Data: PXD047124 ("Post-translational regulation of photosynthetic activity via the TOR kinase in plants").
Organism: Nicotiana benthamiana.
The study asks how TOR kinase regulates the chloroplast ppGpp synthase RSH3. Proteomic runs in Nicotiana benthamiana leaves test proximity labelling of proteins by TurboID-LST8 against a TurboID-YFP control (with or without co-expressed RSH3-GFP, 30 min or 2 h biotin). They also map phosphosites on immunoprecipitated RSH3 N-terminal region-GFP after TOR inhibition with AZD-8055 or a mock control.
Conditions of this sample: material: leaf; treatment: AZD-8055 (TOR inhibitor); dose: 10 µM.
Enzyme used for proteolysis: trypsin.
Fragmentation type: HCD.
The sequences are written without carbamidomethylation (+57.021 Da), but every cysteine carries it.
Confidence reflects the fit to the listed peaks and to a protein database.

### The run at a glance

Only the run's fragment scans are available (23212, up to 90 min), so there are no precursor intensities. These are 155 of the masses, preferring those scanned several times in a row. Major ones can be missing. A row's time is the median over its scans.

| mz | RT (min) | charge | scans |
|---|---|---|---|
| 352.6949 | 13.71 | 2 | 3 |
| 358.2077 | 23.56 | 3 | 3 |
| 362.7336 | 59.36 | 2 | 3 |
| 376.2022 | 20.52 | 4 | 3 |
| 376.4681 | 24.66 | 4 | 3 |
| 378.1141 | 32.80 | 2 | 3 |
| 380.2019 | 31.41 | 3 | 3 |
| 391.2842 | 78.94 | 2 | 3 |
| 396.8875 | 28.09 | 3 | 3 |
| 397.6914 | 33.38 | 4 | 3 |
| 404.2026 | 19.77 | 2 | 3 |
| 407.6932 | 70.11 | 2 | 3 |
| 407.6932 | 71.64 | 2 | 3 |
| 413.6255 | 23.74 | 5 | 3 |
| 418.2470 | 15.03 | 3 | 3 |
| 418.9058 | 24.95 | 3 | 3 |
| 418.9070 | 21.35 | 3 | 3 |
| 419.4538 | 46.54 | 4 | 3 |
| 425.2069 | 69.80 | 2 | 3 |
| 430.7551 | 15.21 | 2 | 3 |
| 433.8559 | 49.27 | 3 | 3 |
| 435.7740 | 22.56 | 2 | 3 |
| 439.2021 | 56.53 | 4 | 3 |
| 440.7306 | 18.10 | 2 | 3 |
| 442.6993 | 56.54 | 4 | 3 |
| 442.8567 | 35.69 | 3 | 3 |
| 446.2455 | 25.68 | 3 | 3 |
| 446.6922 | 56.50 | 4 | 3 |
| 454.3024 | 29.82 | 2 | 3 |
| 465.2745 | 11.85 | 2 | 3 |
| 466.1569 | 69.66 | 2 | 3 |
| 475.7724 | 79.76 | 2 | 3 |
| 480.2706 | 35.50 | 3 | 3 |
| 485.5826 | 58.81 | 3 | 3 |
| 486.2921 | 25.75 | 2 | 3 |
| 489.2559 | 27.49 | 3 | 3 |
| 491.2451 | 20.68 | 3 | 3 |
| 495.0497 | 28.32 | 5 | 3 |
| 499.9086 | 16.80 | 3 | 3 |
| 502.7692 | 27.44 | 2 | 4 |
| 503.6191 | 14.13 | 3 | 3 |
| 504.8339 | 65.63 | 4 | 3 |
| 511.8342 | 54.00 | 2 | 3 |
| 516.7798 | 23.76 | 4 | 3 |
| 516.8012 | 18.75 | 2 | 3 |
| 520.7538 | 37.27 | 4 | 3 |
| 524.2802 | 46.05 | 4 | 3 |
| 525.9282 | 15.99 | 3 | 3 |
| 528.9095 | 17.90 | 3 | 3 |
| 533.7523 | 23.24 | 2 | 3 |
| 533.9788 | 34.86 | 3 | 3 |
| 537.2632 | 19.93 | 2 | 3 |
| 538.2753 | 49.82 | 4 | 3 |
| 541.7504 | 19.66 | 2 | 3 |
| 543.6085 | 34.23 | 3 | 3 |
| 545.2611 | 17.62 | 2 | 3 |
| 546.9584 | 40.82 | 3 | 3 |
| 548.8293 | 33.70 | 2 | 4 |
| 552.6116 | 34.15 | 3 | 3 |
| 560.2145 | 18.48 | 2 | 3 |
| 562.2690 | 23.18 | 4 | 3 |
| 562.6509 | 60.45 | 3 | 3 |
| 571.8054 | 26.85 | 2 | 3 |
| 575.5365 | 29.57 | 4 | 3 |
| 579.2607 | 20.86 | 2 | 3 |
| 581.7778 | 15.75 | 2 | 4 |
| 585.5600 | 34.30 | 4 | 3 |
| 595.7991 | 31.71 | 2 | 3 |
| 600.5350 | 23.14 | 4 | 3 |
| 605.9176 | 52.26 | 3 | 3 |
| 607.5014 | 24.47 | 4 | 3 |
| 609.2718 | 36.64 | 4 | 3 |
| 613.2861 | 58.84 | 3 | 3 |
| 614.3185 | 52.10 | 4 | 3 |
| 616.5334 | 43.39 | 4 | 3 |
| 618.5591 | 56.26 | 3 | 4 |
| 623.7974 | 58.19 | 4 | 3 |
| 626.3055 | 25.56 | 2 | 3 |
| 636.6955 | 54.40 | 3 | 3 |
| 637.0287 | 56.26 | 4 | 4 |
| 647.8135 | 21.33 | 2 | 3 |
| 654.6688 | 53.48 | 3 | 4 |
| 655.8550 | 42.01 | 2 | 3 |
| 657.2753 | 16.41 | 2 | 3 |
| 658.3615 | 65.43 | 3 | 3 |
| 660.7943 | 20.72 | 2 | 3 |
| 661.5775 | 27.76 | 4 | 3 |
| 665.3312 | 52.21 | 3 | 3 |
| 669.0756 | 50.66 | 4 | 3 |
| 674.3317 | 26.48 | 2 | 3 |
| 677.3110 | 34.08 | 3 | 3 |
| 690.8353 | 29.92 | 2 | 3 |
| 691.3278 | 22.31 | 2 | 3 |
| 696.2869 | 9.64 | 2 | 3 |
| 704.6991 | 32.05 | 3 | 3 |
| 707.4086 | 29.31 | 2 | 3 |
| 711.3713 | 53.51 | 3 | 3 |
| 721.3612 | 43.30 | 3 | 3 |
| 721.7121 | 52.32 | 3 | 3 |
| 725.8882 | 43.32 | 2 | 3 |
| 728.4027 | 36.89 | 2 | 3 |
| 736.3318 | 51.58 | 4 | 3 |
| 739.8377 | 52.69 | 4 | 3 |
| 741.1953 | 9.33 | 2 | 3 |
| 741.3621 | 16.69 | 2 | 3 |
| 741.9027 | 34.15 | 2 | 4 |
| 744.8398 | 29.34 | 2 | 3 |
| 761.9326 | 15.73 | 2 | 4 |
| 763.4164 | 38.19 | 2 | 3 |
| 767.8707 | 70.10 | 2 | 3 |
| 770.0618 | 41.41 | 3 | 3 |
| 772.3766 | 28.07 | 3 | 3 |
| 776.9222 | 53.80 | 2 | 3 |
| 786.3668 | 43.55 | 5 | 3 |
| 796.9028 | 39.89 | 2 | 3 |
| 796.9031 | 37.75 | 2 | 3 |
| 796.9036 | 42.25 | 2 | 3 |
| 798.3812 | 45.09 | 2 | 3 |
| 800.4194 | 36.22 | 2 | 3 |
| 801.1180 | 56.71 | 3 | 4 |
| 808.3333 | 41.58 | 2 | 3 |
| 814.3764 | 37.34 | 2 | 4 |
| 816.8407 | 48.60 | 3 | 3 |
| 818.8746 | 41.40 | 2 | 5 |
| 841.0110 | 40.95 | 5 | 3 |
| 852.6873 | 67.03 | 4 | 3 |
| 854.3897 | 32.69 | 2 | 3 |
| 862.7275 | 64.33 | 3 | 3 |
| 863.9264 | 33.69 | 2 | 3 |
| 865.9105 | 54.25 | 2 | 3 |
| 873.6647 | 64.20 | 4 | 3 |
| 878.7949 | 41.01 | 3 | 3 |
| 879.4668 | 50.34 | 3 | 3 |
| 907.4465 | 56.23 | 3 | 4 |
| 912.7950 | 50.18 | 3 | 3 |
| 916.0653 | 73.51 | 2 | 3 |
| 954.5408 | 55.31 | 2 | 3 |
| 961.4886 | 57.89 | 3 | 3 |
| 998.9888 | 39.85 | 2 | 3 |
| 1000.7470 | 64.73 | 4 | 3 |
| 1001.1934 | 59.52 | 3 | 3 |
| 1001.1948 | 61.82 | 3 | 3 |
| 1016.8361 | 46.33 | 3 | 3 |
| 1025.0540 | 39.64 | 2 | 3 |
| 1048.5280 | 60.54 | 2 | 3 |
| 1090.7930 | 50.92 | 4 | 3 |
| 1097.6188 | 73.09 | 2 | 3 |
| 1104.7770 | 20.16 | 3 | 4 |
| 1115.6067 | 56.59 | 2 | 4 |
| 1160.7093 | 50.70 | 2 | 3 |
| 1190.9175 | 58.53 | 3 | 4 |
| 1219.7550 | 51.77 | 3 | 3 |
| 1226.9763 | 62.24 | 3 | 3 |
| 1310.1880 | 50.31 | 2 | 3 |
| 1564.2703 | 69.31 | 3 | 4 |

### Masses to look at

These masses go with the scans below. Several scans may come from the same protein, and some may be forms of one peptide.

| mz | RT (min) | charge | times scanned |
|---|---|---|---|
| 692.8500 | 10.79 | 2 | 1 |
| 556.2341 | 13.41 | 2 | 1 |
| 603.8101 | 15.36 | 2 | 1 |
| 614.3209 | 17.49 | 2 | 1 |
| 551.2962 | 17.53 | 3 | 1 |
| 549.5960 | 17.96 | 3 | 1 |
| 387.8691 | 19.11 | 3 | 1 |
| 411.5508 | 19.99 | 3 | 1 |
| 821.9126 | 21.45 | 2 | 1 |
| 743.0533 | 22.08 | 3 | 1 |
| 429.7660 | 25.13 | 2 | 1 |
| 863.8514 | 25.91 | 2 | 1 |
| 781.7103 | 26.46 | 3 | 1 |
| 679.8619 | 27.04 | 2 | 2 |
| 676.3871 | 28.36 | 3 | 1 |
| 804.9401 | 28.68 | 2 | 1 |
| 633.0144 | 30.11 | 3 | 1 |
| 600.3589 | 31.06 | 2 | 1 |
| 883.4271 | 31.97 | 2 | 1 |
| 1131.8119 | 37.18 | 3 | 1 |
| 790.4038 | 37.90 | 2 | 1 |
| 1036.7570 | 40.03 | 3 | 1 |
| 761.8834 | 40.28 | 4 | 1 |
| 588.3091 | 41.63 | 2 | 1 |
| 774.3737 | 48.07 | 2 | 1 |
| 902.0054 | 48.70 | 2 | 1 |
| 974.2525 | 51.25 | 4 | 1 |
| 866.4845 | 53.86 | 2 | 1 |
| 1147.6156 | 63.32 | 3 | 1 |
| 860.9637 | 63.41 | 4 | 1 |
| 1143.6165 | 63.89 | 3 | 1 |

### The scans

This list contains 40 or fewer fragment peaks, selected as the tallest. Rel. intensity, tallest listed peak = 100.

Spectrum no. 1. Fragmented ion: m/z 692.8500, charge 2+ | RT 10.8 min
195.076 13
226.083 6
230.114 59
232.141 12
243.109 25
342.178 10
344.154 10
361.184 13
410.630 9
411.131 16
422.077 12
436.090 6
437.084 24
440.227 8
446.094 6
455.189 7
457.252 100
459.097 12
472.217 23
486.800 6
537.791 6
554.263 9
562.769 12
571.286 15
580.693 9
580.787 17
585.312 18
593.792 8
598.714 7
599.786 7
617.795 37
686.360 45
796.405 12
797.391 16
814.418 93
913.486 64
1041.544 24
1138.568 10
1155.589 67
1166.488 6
Top hit: TQNQVQTQPQGR, probability 0.99
Source protein: Cleavage and polyadenylation specificity factor subunit 6 (LOC104229894, A0A1U7WQR0, Nicotiana sylvestris)
Fragment annotation: b2 230.11, y2 232.14, internal-QN 243.11, internal-NQV 342.18, b3 344.15, y4-NH3 440.23, b4-NH3 455.19, y4 457.25, b4 472.22, b5-NH3 554.26, b5 571.29, y5 585.31, y6 686.36, y7-H2O 796.41, y7-NH3 797.39, y7 814.42, y8 913.49, y9 1041.54, y10-NH3 1138.57, y10 1155.59

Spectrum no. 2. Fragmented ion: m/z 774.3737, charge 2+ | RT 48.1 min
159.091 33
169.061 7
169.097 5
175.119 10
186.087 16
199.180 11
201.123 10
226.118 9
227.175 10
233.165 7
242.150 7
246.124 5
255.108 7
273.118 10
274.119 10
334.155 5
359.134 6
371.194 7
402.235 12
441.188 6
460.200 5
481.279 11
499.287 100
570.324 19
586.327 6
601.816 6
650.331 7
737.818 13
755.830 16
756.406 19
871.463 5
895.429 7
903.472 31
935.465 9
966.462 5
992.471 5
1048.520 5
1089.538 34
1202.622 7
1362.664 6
Top hit: GQSWWFWAPPGTK, probability 0.99
Source protein: Osmotin-like protein (OLPA, P25871, Nicotiana tabacum)
Fragment annotation: W immonium 159.09, b2-NH3 169.06, internal-AP 169.10, b2 186.09, internal-SW-CO 246.12, b3-H2O 255.11, b3 273.12, internal-SW 274.12, internal-WF 334.16, y4 402.24, b4-H2O 441.19, internal-SWW 460.20, y5-H2O 481.28, y5 499.29, y6 570.32, y7 756.41, y8 903.47, y11 1362.66

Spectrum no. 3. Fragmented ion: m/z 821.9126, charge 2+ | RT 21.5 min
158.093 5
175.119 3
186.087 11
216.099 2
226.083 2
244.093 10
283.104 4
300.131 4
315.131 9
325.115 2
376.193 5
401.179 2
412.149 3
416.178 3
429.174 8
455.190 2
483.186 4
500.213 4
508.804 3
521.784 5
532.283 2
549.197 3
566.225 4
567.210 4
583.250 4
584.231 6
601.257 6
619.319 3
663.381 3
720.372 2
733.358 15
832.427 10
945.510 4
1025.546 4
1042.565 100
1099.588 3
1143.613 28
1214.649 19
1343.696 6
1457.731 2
Top hit: NANEATPLVNSGVGGSR, probability 0.99
Source protein: Cleavage and polyadenylation specificity factor subunit 6 (LOC104229894, A0A1U7WQR0, Nicotiana sylvestris)
Fragment annotation: a2 158.09, y1 175.12, b2 186.09, internal-NE-CO 216.10, internal-NE-H2O 226.08, internal-NE 244.09, b3-NH3 283.10, b3 300.13, internal-ANE 315.13, y4 376.19, a4 401.18, b4-NH3 412.15, internal-NEAT 416.18, b4 429.17, b5-NH3 483.19, b5 500.21, y11++ 521.78, y6 532.28, b6-H2O 583.25, b6-NH3 584.23, b6 601.26, y7 619.32, y15-H2O++ 720.37, y8 733.36, y9 832.43, y10 945.51, y11-NH3 1025.55, y11 1042.57, y12 1143.61, y13 1214.65, y14 1343.70, y15 1457.73

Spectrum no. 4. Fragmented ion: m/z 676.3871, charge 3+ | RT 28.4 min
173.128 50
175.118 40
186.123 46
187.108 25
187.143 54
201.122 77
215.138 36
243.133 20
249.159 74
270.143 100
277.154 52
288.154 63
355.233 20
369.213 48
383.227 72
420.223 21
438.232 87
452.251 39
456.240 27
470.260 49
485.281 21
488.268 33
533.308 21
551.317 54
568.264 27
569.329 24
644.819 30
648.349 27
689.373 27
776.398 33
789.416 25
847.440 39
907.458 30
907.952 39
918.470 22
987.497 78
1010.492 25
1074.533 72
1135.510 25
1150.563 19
Top hit: unassigned

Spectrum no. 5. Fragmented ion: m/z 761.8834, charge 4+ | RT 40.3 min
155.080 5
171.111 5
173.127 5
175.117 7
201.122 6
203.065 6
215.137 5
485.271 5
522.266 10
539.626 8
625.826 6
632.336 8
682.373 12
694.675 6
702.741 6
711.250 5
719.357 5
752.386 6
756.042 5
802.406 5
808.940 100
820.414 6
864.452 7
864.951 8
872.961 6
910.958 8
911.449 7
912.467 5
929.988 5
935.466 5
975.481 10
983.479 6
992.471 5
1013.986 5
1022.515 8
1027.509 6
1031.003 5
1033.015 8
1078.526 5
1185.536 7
Top hit: KEQVFSTYSDNQPGVLIQVYEGERTR at M+1, probability 0.90
Source protein: HSP70 (HSP70, A0A1W5XFS7, Nicotiana benthamiana)
Fragment annotation: internal-PG 155.08, y1 175.12, internal-SD 203.07, b4 485.27, y14+++ 539.63, y10++ 625.83, b5 632.34, y11++ 682.37, b7-H2O 802.41, y14++ 808.94, b7 820.41, y15-NH3++ 864.45, y15-NH3++ M+1 864.95, y15++ 872.96, y16++ 929.99, b8 983.48, y8-NH3 992.47, y18-NH3++ 1022.52, y18++ 1031.00, b10 1185.54

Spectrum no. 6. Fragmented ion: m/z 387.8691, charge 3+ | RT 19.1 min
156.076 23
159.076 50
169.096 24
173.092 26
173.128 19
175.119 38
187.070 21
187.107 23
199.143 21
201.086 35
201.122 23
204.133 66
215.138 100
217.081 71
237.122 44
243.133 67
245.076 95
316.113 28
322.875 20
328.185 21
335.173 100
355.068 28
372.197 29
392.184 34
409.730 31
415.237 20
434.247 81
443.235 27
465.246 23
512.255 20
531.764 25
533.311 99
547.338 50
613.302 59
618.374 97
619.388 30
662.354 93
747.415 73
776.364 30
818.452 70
Top hit: VDEAEALMRK, probability 0.99
Source protein: Luc7-like protein 3 isoform X1 (LOC107785654, A0A1S3ZDR7, Nicotiana tabacum)
Fragment annotation: a2 187.11, internal-DEA 316.11, y7++ 409.73, y8-H2O++ 465.25, y9++ 531.76, y4 547.34, y5 618.37, y6 747.42, y7 818.45

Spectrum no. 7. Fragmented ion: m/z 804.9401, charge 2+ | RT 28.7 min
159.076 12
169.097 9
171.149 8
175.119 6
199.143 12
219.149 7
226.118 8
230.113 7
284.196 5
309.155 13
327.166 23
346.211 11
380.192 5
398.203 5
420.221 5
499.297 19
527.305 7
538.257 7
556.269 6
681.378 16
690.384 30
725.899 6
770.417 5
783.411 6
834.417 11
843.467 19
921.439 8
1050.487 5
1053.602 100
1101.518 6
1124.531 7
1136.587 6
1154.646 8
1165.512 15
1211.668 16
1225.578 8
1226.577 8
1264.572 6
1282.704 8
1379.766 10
Top hit: ASPAQRTRIQNPNR, probability 0.85 / ASAPQRTRIQNPNR, probability 0.05
Two adjacent residues could be the other way round.
Source protein: 26S protease regulatory subunit 10B homolog A-like isoform X1 (LOC104219170, A0A1U7VJ51, Nicotiana sylvestris)
Fragment annotation (top candidate): b2 159.08, y1 175.12, b4-H2O 309.16, b4 327.17, y12++ 725.90, y9 1154.65, y10 1282.70

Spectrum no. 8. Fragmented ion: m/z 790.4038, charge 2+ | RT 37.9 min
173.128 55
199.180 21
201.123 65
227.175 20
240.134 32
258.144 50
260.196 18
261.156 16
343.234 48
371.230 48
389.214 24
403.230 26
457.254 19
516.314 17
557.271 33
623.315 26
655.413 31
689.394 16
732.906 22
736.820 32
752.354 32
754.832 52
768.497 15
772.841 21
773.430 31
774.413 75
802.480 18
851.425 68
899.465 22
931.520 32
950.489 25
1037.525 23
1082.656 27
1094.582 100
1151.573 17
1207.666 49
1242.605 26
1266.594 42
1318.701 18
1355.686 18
Top hit: SLIDNSVVESFGAGGK, probability 0.99
Source protein: Beta-fructofuranosidase, insoluble isoenzyme 1-like (LOC104249284, A0A1U7YXU6, Nicotiana sylvestris)
Fragment annotation: a2 173.13, b2 201.12, y3 261.16, y5 389.21, y7 623.32, y8 752.35, y9 851.43, y10 950.49, y11 1037.53, y12 1151.57, y13 1266.59
Likely co-fragmented peptide: ISGLIYEETRGVLK (2+), giving b3 258.14, y2 260.20, b4 371.23, y7 802.48, y8 931.52, y9 1094.58, y10 1207.67, b12 1318.70

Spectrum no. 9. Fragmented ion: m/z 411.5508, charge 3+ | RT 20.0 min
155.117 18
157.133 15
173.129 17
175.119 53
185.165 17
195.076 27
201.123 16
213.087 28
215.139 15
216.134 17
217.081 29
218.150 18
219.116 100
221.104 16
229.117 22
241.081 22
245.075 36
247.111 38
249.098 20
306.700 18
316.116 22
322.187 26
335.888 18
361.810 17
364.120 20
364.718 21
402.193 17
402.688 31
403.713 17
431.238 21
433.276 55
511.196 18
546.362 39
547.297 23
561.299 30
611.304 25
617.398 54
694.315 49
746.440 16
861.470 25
Top hit: EELDEALSKAK, probability 0.99
Source protein: Thioredoxin-like protein CDSP32, chloroplastic (LOC104220822, A0A1U7VUN9, Nicotiana sylvestris)
Fragment annotation: y2-NH3 201.12, y2 218.15, b2-H2O 241.08, internal-DEA 316.12, y7-H2O++ 364.72, y8++ 431.24, y4 433.28, y5 546.36, y6 617.40, y7 746.44, y8 861.47

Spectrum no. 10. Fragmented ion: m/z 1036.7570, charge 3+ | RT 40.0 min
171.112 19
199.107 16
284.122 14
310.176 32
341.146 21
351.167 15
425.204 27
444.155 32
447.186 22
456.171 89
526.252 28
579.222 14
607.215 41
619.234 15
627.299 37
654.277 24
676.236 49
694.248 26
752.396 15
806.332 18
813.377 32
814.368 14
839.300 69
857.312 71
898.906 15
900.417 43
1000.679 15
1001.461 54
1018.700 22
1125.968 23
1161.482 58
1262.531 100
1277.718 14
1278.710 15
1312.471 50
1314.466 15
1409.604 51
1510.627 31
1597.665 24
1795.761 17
Top hit: CPDAYSYPQDDPTSTFTCTSWTTDYK at M+1, probability 0.99
Source protein: Osmotin-like protein (OLPA, P25871, Nicotiana tabacum)
Fragment annotation: internal-PT-CO 171.11, internal-PT 199.11, internal-PDA 284.12, y2 310.18, internal-PQD 341.15, y3 425.20, b4 444.16, internal-PDAY 447.19, internal-PQDD 456.17, y4 526.25, a5 579.22, b5 607.22, y5 627.30, b6-H2O 676.24, b6 694.25, y6 813.38, b7-H2O 839.30, b7 857.31, y7 900.42, y8 1001.46, y19++ 1125.97, y9 1161.48, y10 1262.53, b11 1312.47, y11 1409.60, y12 1510.63, y13 1597.67, y15 1795.76

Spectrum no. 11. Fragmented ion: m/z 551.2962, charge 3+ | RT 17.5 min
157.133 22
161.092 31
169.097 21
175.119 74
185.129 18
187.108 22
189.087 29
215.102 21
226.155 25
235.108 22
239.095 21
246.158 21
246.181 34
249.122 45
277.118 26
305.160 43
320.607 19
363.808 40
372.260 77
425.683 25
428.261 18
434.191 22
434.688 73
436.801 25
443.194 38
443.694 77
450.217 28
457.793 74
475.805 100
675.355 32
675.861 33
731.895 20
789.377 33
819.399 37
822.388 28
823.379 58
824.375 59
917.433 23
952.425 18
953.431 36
Top hit: STLNYQEISKDPKK at M+1, probability 0.40 / another sequence or form, probability 0.60
Source protein: ATP-dependent Clp protease proteolytic subunit (LOC104244219, A0A1U7Y432, Nicotiana sylvestris), if the peptide is right
Fragment annotation: a2 161.09, b2 189.09, y3 372.26, y11++ 675.36, y11++ M+1 675.86, y12++ 731.90

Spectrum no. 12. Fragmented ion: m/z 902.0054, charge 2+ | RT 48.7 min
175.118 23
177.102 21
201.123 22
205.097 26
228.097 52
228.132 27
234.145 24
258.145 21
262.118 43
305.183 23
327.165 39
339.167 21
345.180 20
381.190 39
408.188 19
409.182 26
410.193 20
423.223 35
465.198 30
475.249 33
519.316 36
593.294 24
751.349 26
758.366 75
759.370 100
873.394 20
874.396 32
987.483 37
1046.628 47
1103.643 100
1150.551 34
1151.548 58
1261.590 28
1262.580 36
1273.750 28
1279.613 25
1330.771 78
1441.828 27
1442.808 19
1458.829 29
Top hit: GSTVQGGLGPFGLITLASK, probability 0.90
Source protein: Beta-fructofuranosidase, insoluble isoenzyme 1-like (LOC104249284, A0A1U7YXU6, Nicotiana sylvestris)
Fragment annotation: b3-H2O 228.10, internal-GGL 228.13, y2 234.15, y3 305.18, b4-H2O 327.17, b4 345.18, y5 519.32, y10 1046.63, y11 1103.64, y13 1273.75, y14 1330.77, y15 1458.83

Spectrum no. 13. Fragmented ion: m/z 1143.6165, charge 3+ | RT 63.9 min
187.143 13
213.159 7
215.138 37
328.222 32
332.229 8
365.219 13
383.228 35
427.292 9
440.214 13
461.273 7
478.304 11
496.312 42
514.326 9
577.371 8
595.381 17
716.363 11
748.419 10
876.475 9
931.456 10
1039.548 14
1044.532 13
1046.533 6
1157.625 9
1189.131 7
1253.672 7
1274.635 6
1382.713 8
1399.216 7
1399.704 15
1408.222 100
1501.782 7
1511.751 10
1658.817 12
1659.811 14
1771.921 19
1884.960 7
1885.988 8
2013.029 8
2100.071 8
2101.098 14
Top hit: TLLVSVPGLGDYISGAILFEETLYQSTVEGKK at M+1, probability 0.99
Source protein: a variant or close relative of Fructose-bisphosphate aldolase (LOC104238386, A0A1U7XN34, Nicotiana sylvestris)
Fragment annotation: a2 187.14, internal-LV 213.16, b2 215.14, b3 328.22, y3 332.23, internal-VSVP 383.23, b4 427.29, internal-PGLGD 440.21, y4 461.27, b5-H2O 496.31, b5 514.33, b6-H2O 595.38, y7 748.42, y8 876.48, y9 1039.55, y11 1253.67, y23++ 1274.64, y12 1382.71, y26-H2O++ 1399.22, y26-NH3++ 1399.70, y26++ 1408.22, y13 1511.75, y14 1658.82, y14 M+1 1659.81, y15 1771.92, y16 1884.96, y18 2013.03, y19 2100.07

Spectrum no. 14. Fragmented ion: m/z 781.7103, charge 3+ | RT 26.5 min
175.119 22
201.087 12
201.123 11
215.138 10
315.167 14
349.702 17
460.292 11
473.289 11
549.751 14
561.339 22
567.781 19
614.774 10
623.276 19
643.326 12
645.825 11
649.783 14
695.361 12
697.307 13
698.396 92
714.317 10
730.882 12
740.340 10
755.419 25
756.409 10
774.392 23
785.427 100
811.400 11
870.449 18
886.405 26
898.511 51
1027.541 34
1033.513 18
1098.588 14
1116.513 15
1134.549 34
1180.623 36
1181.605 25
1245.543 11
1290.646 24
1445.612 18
Top hit: FSHLDSAQTEEAEISPQVQAR, probability 0.90
Source protein: Uncharacterized protein LOC104215169 (LOC104215169, A0A1U7VMX9, Nicotiana sylvestris)
Fragment annotation: y1 175.12, internal-EA 201.09, internal-IS 201.12, y6++ 349.70, y4 473.29, b10-H2O++ 549.75, b11++ 623.28, b12-H2O++ 649.78, y6 698.40, b13-H2O++ 714.32, b7-H2O 740.34, y7 785.43, b8 886.41, y8 898.51, y9 1027.54, y10 1098.59, b10 1116.51, b11 1245.54, b13 1445.61

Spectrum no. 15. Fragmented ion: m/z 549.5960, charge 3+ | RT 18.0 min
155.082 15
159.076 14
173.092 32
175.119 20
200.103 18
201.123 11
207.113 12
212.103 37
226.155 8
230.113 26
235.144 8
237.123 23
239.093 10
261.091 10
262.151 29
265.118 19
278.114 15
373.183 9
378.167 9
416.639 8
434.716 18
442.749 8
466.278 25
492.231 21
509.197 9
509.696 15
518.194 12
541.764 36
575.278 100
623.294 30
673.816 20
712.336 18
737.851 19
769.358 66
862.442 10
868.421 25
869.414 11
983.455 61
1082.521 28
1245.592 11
Top hit: ATGATYVDVGHPSESR, probability 0.99
Source protein: THO complex subunit 2 (LOC104212507, A0A1U7UVN6, Nicotiana sylvestris)
Fragment annotation: b2-H2O 155.08, internal-TG 159.08, b2 173.09, y1 175.12, b3-H2O 212.10, b3 230.11, internal-TY-CO 237.12, y2 262.15, internal-TY 265.12, y3-H2O 373.18, internal-YVD 378.17, y8++ 434.72, y9++ 492.23, y10++ 541.76, y5 575.28, y11++ 623.29, y12++ 673.82, y6 712.34, y14++ 737.85, y7 769.36, y8 868.42, y9 983.46, y10 1082.52, y11 1245.59

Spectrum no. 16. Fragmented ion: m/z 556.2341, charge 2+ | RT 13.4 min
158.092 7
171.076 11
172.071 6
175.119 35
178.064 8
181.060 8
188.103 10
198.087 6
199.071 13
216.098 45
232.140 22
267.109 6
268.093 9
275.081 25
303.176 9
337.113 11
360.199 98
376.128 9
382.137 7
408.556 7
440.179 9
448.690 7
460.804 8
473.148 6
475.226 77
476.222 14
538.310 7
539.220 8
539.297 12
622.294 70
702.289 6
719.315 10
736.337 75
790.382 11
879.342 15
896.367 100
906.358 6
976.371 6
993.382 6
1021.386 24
Top hit: TNCNFDGAGR, probability 0.99
Source protein: Osmotin-like protein (OLPA, P25871, Nicotiana tabacum)
Fragment annotation: y1-NH3 158.09, y1 175.12, a2 188.10, b2-H2O 198.09, b2-NH3 199.07, b2 216.10, y2 232.14, internal-NC 275.08, y3 303.18, y4 360.20, b3 376.13, y8++ 448.69, b4-NH3 473.15, y5 475.23, y6 622.29, y7-NH3 719.32, y7 736.34, y8-NH3 879.34, y8 896.37, y9-NH3 993.38

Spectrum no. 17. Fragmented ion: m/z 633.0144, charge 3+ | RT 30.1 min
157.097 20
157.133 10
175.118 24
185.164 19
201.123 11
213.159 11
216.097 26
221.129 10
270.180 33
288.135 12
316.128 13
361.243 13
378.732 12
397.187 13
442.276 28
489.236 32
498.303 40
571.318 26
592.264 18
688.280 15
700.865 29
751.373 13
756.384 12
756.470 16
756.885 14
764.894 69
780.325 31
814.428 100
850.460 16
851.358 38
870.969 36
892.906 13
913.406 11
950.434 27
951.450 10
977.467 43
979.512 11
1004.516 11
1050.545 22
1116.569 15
Top hit: GVIVQQRPGYLDEPGLR, probability 0.99
Source protein: THO complex subunit 2 (LOC104212507, A0A1U7UVN6, Nicotiana sylvestris)
Fragment annotation: b2 157.10, y1 175.12, internal-VI-CO 185.16, internal-VI 213.16, b3 270.18, y4 442.28, y5 571.32, y12++ 700.87, y13-NH3++ 756.38, y13-NH3++ M+1 756.89, y13++ 764.89, y14++ 814.43, y15++ 870.97, y10 1116.57

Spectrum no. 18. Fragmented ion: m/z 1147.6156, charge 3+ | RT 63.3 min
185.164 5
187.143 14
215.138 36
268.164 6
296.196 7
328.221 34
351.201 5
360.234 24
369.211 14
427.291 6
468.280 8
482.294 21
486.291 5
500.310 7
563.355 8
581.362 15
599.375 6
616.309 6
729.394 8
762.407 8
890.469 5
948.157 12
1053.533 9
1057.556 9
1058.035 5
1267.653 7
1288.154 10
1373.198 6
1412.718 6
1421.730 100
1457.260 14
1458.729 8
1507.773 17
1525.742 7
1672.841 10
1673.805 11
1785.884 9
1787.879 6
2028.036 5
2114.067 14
Top hit: TLLVTAPGLGQYISGAILFEETLYQSTVDGRK, probability 0.99
Source protein: a variant or close relative of Fructose-bisphosphate aldolase (LOC104238386, A0A1U7XN34, Nicotiana sylvestris)
Fragment annotation: a2 187.14, b2 215.14, internal-PGL 268.16, b3 328.22, y3 360.23, internal-VTAP 369.21, b4 427.29, b6-H2O 581.36, b6 599.38, internal-PGLGQY 616.31, y7 762.41, y8 890.47, y9 1053.53, y11 1267.65, y23++ 1288.15, y25++ 1373.20, y26-H2O++ 1412.72, y26++ 1421.73, y27++ 1457.26, y28++ 1507.77, y13 1525.74, y15 1785.88, y19 2114.07

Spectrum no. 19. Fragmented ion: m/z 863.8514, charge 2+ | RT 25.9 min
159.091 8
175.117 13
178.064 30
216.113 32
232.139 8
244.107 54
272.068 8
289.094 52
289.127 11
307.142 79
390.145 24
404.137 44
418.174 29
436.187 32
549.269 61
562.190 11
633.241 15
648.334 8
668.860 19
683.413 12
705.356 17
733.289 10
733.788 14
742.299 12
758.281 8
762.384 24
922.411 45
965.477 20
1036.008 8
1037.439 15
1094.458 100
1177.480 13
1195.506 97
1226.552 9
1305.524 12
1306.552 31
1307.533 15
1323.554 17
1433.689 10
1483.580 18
Top hit: GWCQTGDCGGVLECK, probability 0.99
Source protein: Osmotin-like protein (OLPA, P25871, Nicotiana tabacum)
Fragment annotation: W immonium 159.09, a2 216.11, b2 244.11, internal-CQ 289.09, y2 307.14, internal-CQT 390.15, b3 404.14, y3-H2O 418.17, y3 436.19, y4 549.27, b5 633.24, y5 648.33, y6 705.36, y13-H2O++ 733.29, y13-NH3++ 733.79, y13++ 742.30, y7 762.38, y8 922.41, y9 1037.44, y10 1094.46, y11-H2O 1177.48, y11 1195.51, y12-NH3 1306.55, y12 1323.55, y13 1483.58

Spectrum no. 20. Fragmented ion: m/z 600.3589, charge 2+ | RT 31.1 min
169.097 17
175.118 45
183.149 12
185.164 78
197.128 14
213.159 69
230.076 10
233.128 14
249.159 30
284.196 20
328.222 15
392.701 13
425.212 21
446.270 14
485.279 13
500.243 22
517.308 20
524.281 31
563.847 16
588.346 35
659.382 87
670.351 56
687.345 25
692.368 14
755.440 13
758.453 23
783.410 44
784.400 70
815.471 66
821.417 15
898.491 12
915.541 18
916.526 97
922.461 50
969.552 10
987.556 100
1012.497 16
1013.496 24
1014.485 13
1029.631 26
Top hit: VLATGVAAALASR, probability 0.99
Source protein: THO complex subunit 2 (LOC104212507, A0A1U7UVN6, Nicotiana sylvestris)
Fragment annotation: y1 175.12, a2 185.16, b2 213.16, b3 284.20, y4 446.27, y11-H2O++ 485.28, y5 517.31, y6 588.35, y7 659.38, y8 758.45, y9 815.47, y10 916.53, y11-H2O 969.55, y11 987.56
Likely co-fragmented peptide: LRDDIGINDPYVSYR (3+), giving y3 425.21, b4 500.24, y4 524.28, b6 670.35, y5 687.35, y6 784.40, b9 1012.50

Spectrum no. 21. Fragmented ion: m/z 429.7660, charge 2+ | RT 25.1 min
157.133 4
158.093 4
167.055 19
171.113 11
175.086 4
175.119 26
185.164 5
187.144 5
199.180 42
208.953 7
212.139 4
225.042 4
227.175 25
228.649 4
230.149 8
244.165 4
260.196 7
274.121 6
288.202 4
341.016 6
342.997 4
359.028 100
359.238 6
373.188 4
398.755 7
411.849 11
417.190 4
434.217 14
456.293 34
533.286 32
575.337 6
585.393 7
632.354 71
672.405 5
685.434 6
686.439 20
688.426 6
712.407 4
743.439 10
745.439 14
Top hit: LLVVMQR, probability 0.99
Source protein: 5'-nucleotidase domain-containing protein 4 isoform X1 (LOC104219792, A0A1U7VLG3, Nicotiana sylvestris)
Fragment annotation: y1-NH3 158.09, y1 175.12, a2 199.18, b2 227.18, y3-NH3 417.19, y3 434.22, y4 533.29, y5 632.35, y6 745.44

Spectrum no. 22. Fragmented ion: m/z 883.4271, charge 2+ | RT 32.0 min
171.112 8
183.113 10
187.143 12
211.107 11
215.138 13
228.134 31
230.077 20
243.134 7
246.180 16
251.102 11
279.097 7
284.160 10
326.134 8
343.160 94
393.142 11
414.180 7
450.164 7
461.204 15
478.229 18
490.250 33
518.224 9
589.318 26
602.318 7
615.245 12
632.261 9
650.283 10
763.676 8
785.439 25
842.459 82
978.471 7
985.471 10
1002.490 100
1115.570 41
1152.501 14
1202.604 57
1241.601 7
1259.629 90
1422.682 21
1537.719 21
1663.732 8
Top hit: INDYGSLCGPVVDEVK at M+1, probability 0.99
Source protein: Uncharacterized protein LOC104211372 (LOC104211372, A0A1U7V165, Nicotiana sylvestris)
Fragment annotation: b2-NH3 211.11, b2 228.13, internal-ND 230.08, y2 246.18, internal-DY-CO 251.10, internal-DY 279.10, b3-NH3 326.13, b3 343.16, internal-NDY 393.14, internal-CGPV 414.18, internal-NDYG 450.16, y4 490.25, y5 589.32, b6-H2O 632.26, b6 650.28, y7 785.44, y8 842.46, y9-NH3 985.47, y9 1002.49, y10 1115.57, y11 1202.60, y12 1259.63, y13 1422.68, y14 1537.72

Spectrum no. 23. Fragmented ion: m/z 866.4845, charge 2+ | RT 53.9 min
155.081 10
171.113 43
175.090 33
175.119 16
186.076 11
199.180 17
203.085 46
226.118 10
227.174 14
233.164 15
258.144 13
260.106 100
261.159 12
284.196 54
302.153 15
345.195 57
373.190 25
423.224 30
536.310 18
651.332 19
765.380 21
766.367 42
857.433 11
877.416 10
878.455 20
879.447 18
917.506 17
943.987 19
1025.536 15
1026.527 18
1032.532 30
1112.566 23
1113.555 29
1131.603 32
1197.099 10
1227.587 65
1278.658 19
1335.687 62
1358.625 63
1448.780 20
Top hit: AVLLGFVDLDRINSSL, probability 0.90
Source protein: Enoyl-CoA hydratase 2, peroxisomal-like isoform X1 (LOC104225437, A0A1U7W684, Nicotiana sylvestris)
Fragment annotation: b2 171.11, b3 284.20, y8 917.51, y9 1032.53, y10 1131.60, y11 1278.66, y12 1335.69, y13 1448.78
Likely co-fragmented peptide: AMGIMNSFINDIFEK (2+), giving b2 203.09, b3 260.11, b4 373.19, y3 423.22, y4 536.31, y5 651.33, y6 765.38, y8 1025.54, y9 1112.57

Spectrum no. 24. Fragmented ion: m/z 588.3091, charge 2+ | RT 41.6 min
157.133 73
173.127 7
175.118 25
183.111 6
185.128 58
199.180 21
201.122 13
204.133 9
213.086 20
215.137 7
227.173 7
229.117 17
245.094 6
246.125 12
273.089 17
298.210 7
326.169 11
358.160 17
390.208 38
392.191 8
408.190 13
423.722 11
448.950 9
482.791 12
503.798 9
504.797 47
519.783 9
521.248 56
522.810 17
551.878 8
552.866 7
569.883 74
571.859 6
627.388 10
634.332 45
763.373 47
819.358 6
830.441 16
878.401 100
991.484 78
Top hit: ALLDELMGSAR, probability 0.99
Source protein: Luc7-like protein 3 isoform X1 (LOC107785654, A0A1S3ZDR7, Nicotiana tabacum)
Fragment annotation: a2 157.13, y1 175.12, b2 185.13, internal-LL-CO 199.18, internal-LD-CO 201.12, internal-LL 227.17, internal-LD 229.12, b3 298.21, internal-LDE 358.16, y4 390.21, y5 521.25, y6 634.33, y7 763.37, y8 878.40, y9 991.48

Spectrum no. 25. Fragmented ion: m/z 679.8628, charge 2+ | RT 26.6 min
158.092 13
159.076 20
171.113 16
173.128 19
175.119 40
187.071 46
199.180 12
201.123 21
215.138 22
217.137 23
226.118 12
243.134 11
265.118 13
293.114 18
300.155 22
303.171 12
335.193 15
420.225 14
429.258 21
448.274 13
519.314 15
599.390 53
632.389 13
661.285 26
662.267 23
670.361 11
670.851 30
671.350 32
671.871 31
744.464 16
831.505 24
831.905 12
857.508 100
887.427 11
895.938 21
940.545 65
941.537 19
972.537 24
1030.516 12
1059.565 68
Top hit: GEISDPQLALSTK, probability 0.99
Source protein: Outer envelope pore protein 37, chloroplastic (LOC104225684, A0A1U7W733, Nicotiana sylvestris)
Fragment annotation: a2 159.08, internal-IS-CO 173.13, b2 187.07, internal-IS 201.12, internal-EI-CO 215.14, internal-PQ 226.12, internal-EI 243.13, b3 300.16, y3 335.19, y8++ 429.26, y4 448.27, y5 519.31, y6 632.39, p-H2O++ 670.85, p-NH3++ 671.35, y8 857.51, y9 972.54, y10 1059.57

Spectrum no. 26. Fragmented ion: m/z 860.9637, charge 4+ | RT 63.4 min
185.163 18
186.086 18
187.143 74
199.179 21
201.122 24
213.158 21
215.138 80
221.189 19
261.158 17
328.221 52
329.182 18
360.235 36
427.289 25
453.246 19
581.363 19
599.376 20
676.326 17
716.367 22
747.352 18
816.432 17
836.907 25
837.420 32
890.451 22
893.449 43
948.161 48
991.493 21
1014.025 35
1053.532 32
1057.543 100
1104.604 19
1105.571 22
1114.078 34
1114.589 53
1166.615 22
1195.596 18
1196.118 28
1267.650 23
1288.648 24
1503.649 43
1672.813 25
Same neutral mass as scan 18, at another charge and at about the same time. Recurring here: that scan's b2, b3, b4, b6, y3, y8, y9 and y11.
Top hit: TLLVTAPGLGQYISGAILFEETLYQSTVDGRK, probability 0.90
Source protein: a variant or close relative of Fructose-bisphosphate aldolase (LOC104238386, A0A1U7XN34, Nicotiana sylvestris)
Fragment annotation: internal-LV-CO 185.16, internal-GQ 186.09, a2 187.14, internal-VT 201.12, internal-LV 213.16, b2 215.14, internal-LF 261.16, b3 328.22, y6-H2O++ 329.18, y3 360.24, b4 427.29, internal-PGLGQ 453.25, b6-H2O 581.36, b6 599.38, y14++ 836.91, y8 890.45, y15++ 893.45, y26+++ 948.16, y18++ 1014.03, y9 1053.53, y19++ 1057.54, y20-NH3++ 1105.57, y20++ 1114.08, y20++ M+1 1114.59, y10 1166.62, y21++ 1195.60, y11 1267.65, y14 1672.81

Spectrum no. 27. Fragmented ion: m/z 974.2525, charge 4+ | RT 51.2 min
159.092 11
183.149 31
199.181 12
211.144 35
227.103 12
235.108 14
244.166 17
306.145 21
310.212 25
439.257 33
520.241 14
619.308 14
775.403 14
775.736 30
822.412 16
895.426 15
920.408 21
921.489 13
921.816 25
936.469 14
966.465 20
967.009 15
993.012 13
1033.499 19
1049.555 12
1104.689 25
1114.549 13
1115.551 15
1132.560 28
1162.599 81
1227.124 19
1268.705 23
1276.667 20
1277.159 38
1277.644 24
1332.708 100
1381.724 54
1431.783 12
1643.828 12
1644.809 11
Top hit: YAAISQDNGLVPIVEPEILLDGEHNIDRTFEVAQK, probability 0.90
Source protein: Fructose-bisphosphate aldolase (LOC104238386, A0A1U7XN34, Nicotiana sylvestris)
Fragment annotation: internal-PI-CO 183.15, internal-PI 211.14, internal-EP 227.10, b2 235.11, b3 306.15, internal-LVP 310.21, internal-PIVE 439.26, y20+++ 775.40, y20+++ M+1 775.74, y14++ 822.41, b9 920.41, y24+++ 921.49, y24+++ M+1 921.82, y16++ 936.47, y17++ 993.01, b10 1033.50, y18++ 1049.56, b11-H2O 1114.55, b11-NH3 1115.55, b11 1132.56, y20++ 1162.60, y21++ 1227.12, y22++ 1276.67, y22++ M+1 1277.16, y24++ 1381.72, y14 1643.83

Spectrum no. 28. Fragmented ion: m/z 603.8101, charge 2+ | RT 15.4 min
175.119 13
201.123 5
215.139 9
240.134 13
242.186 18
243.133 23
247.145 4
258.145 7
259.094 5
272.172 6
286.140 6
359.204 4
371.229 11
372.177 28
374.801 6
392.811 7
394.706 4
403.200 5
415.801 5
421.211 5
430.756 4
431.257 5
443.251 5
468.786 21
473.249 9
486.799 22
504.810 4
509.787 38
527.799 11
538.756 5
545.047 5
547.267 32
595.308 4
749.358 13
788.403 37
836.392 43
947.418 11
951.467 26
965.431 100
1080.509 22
Top hit: LKESFENSPR, probability 0.99
Source protein: Luc7-like protein 3 isoform X1 (LOC107785654, A0A1S3ZDR7, Nicotiana tabacum)
Fragment annotation: y1 175.12, internal-KE-H2O 240.13, b2 242.19, internal-KE 258.15, y2 272.17, y3 359.20, b3 371.23, y4 473.25, y9-NH3++ 538.76, y9++ 547.27, y6 749.36, y7 836.39, y8-H2O 947.42, y8 965.43

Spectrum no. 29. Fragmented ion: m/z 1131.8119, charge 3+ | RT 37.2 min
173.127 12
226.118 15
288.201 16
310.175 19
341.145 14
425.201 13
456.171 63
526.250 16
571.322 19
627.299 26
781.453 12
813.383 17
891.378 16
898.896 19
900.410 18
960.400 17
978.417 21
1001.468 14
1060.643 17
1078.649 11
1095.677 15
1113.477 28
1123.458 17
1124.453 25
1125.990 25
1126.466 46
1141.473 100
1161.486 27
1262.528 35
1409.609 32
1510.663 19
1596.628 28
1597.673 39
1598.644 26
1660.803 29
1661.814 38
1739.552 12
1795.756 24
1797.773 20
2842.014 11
Top hit: QRCPDAYSYPQDDPTSTFTCTSWTTDYK at M+2, probability 0.99
Source protein: Osmotin-like protein (OLPA, P25871, Nicotiana tabacum)
Fragment annotation: internal-PQ 226.12, y2 310.18, internal-PQD 341.15, y3 425.20, internal-PQDD 456.17, y4 526.25, y5 627.30, y6 813.38, b7 891.38, y7 900.41, b8-H2O 960.40, b8 978.42, y8 1001.47, a9 1113.48, b9-H2O 1123.46, b9-NH3 1124.45, y19++ 1125.99, b9 1141.47, y9 1161.49, y10 1262.53, y11 1409.61, y12 1510.66, b13 1596.63, y13 1597.67, y15 1795.76

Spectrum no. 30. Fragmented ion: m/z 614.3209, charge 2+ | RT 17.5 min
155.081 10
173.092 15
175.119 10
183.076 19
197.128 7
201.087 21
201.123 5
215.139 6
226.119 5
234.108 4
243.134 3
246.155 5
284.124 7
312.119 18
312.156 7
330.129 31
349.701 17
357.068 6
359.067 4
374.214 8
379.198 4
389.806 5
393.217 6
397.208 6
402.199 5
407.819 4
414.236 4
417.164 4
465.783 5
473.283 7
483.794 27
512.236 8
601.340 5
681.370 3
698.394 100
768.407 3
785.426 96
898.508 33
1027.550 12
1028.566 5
Against scan 14, this peptide measures about 1115.48 Da lighter. Recurring here: that scan's y1, y4, y6, y6++, y7, y8 and y9. Shifted by that mass: that scan's b13 to 330.13 (b3 here).
Top hit: EAEISPQVQAR, probability 0.99
Source protein: Uncharacterized protein LOC104215169 (LOC104215169, A0A1U7VMX9, Nicotiana sylvestris)
Fragment annotation: a2 173.09, y1 175.12, b2-H2O 183.08, b2 201.09, internal-IS 201.12, internal-EI-CO 215.14, internal-PQ 226.12, internal-EI 243.13, y2 246.16, b3-H2O 312.12, b3 330.13, y6++ 349.70, y3 374.21, y7++ 393.22, y4 473.28, b5-H2O 512.24, y5 601.34, y6-NH3 681.37, y6 698.39, y7-NH3 768.41, y7 785.43, y8 898.51, y9 1027.55

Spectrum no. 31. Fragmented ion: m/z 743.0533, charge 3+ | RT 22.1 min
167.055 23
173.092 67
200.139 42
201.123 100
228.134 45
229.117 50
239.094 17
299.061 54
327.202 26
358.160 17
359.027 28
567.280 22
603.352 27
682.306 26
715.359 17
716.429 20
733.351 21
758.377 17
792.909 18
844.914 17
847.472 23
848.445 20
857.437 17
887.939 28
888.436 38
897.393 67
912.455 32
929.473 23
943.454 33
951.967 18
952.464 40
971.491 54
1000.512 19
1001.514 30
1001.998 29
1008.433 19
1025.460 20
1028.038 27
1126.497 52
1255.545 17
Top hit: TALTQQSQHNSALMIAQEKK, probability 0.90
Source protein: Luc7-like protein 3 isoform X1 (LOC107785654, A0A1S3ZDR7, Nicotiana tabacum)
Fragment annotation: b2 173.09, y5 603.35, y6 716.43, y14++ 792.91, y7 847.47, b17++ 912.46, y17++ 971.49, y18++ 1028.04

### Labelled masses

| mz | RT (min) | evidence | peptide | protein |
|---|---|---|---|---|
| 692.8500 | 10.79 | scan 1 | TQNQVQTQPQGR | Cleavage and polyadenylation specificity factor subunit 6 (A0A1U7WQR0) |
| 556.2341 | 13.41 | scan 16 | TNCNFDGAGR | OLPA |
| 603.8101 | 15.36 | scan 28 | LKESFENSPR | Luc7-like protein 3 isoform X1 (A0A1S3ZDR7) |
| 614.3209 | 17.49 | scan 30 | EAEISPQVQAR | Uncharacterized protein LOC104215169 (A0A1U7VMX9) |
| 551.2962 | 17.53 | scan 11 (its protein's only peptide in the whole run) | STLNYQEISKDPKK at M+1 (only a guess) | ATP-dependent Clp protease proteolytic subunit (A0A1U7Y432), if the peptide is right (rests on one peptide) |
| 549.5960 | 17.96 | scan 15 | ATGATYVDVGHPSESR | THO complex subunit 2 (A0A1U7UVN6) |
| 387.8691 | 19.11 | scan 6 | VDEAEALMRK | Luc7-like protein 3 isoform X1 (A0A1S3ZDR7) |
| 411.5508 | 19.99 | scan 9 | EELDEALSKAK | Thioredoxin-like protein CDSP32, chloroplastic (A0A1U7VUN9) |
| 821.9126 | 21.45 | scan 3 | NANEATPLVNSGVGGSR | Cleavage and polyadenylation specificity factor subunit 6 (A0A1U7WQR0) |
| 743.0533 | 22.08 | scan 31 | TALTQQSQHNSALMIAQEKK | Luc7-like protein 3 isoform X1 (A0A1S3ZDR7) |
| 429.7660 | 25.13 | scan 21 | LLVVMQR | 5'-nucleotidase domain-containing protein 4 isoform X1 (A0A1U7VLG3) |
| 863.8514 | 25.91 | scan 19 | GWCQTGDCGGVLECK | OLPA |
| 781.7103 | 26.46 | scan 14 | FSHLDSAQTEEAEISPQVQAR | Uncharacterized protein LOC104215169 (A0A1U7VMX9) |
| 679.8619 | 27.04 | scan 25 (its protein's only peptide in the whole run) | GEISDPQLALSTK | Outer envelope pore protein 37, chloroplastic (A0A1U7W733) (rests on one peptide) |
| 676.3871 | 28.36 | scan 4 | unknown | - |
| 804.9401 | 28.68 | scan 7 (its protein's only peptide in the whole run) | ASPAQRTRIQNPNR | 26S protease regulatory subunit 10B homolog A-like isoform X1 (A0A1U7VJ51) (rests on one peptide) |
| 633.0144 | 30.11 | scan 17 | GVIVQQRPGYLDEPGLR | THO complex subunit 2 (A0A1U7UVN6) |
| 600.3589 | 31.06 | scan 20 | VLATGVAAALASR | THO complex subunit 2 (A0A1U7UVN6) |
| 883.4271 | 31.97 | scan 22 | INDYGSLCGPVVDEVK at M+1 | Uncharacterized protein LOC104211372 (A0A1U7V165) |
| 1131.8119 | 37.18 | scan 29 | QRCPDAYSYPQDDPTSTFTCTSWTTDYK at M+2 | OLPA |
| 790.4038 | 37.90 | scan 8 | SLIDNSVVESFGAGGK | Beta-fructofuranosidase, insoluble isoenzyme 1-like (A0A1U7YXU6) |
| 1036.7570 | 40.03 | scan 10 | CPDAYSYPQDDPTSTFTCTSWTTDYK at M+1 | OLPA |
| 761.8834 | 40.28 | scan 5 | KEQVFSTYSDNQPGVLIQVYEGERTR at M+1 | HSP70 |
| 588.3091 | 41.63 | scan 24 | ALLDELMGSAR | Luc7-like protein 3 isoform X1 (A0A1S3ZDR7) |
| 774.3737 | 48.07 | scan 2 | GQSWWFWAPPGTK | OLPA |
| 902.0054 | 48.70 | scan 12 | GSTVQGGLGPFGLITLASK | Beta-fructofuranosidase, insoluble isoenzyme 1-like (A0A1U7YXU6) |
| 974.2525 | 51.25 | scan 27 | YAAISQDNGLVPIVEPEILLDGEHNIDRTFEVAQK | Fructose-bisphosphate aldolase (A0A1U7XN34) |
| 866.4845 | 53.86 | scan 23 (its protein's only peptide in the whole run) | AVLLGFVDLDRINSSL | Enoyl-CoA hydratase 2, peroxisomal-like isoform X1 (A0A1U7W684) (rests on one peptide) |
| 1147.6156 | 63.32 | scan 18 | TLLVTAPGLGQYISGAILFEETLYQSTVDGRK | a variant or close relative of Fructose-bisphosphate aldolase (A0A1U7XN34) |
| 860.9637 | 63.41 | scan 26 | TLLVTAPGLGQYISGAILFEETLYQSTVDGRK | a variant or close relative of Fructose-bisphosphate aldolase (A0A1U7XN34) |
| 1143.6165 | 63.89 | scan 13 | TLLVSVPGLGDYISGAILFEETLYQSTVEGKK at M+1 | a variant or close relative of Fructose-bisphosphate aldolase (A0A1U7XN34) |

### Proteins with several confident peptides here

- Scans 1 and 3: 2 peptides of Cleavage and polyadenylation specificity factor subunit 6 (LOC104229894, A0A1U7WQR0, Nicotiana sylvestris). These scans cover residues 178-194 and 323-334 of its 648 residues.
- Scans 2, 10, 16, 19 and 29: 5 peptides of Osmotin-like protein (OLPA, P25871, Nicotiana tabacum). These scans cover residues 51-63, 71-95 and 195-222 of its 251 residues.
- Scans 6, 24, 28 and 31: 4 peptides of Luc7-like protein 3 isoform X1 (LOC107785654, A0A1S3ZDR7, Nicotiana tabacum). These scans cover residues 6-16, 68-77, 154-163 and 172-191 of its 359 residues.
- Scans 8 and 12: 2 peptides of Beta-fructofuranosidase, insoluble isoenzyme 1-like (LOC104249284, A0A1U7YXU6, Nicotiana sylvestris). These scans cover residues 442-460 and 520-535 of its 580 residues.
- Scans 13, 18, 26 and 27: 3 peptides of Fructose-bisphosphate aldolase (LOC104238386, A0A1U7XN34, Nicotiana sylvestris) or of its close relatives.
- Scans 14 and 30: 2 peptides of Uncharacterized protein LOC104215169 (LOC104215169, A0A1U7VMX9, Nicotiana sylvestris). These scans cover residues 119-139 of its 693 residues.
- Scans 15, 17 and 20: 3 peptides of THO complex subunit 2 (LOC104212507, A0A1U7UVN6, Nicotiana sylvestris). These scans cover residues 1207-1219, 1388-1403 and 1808-1824 of its 1863 residues.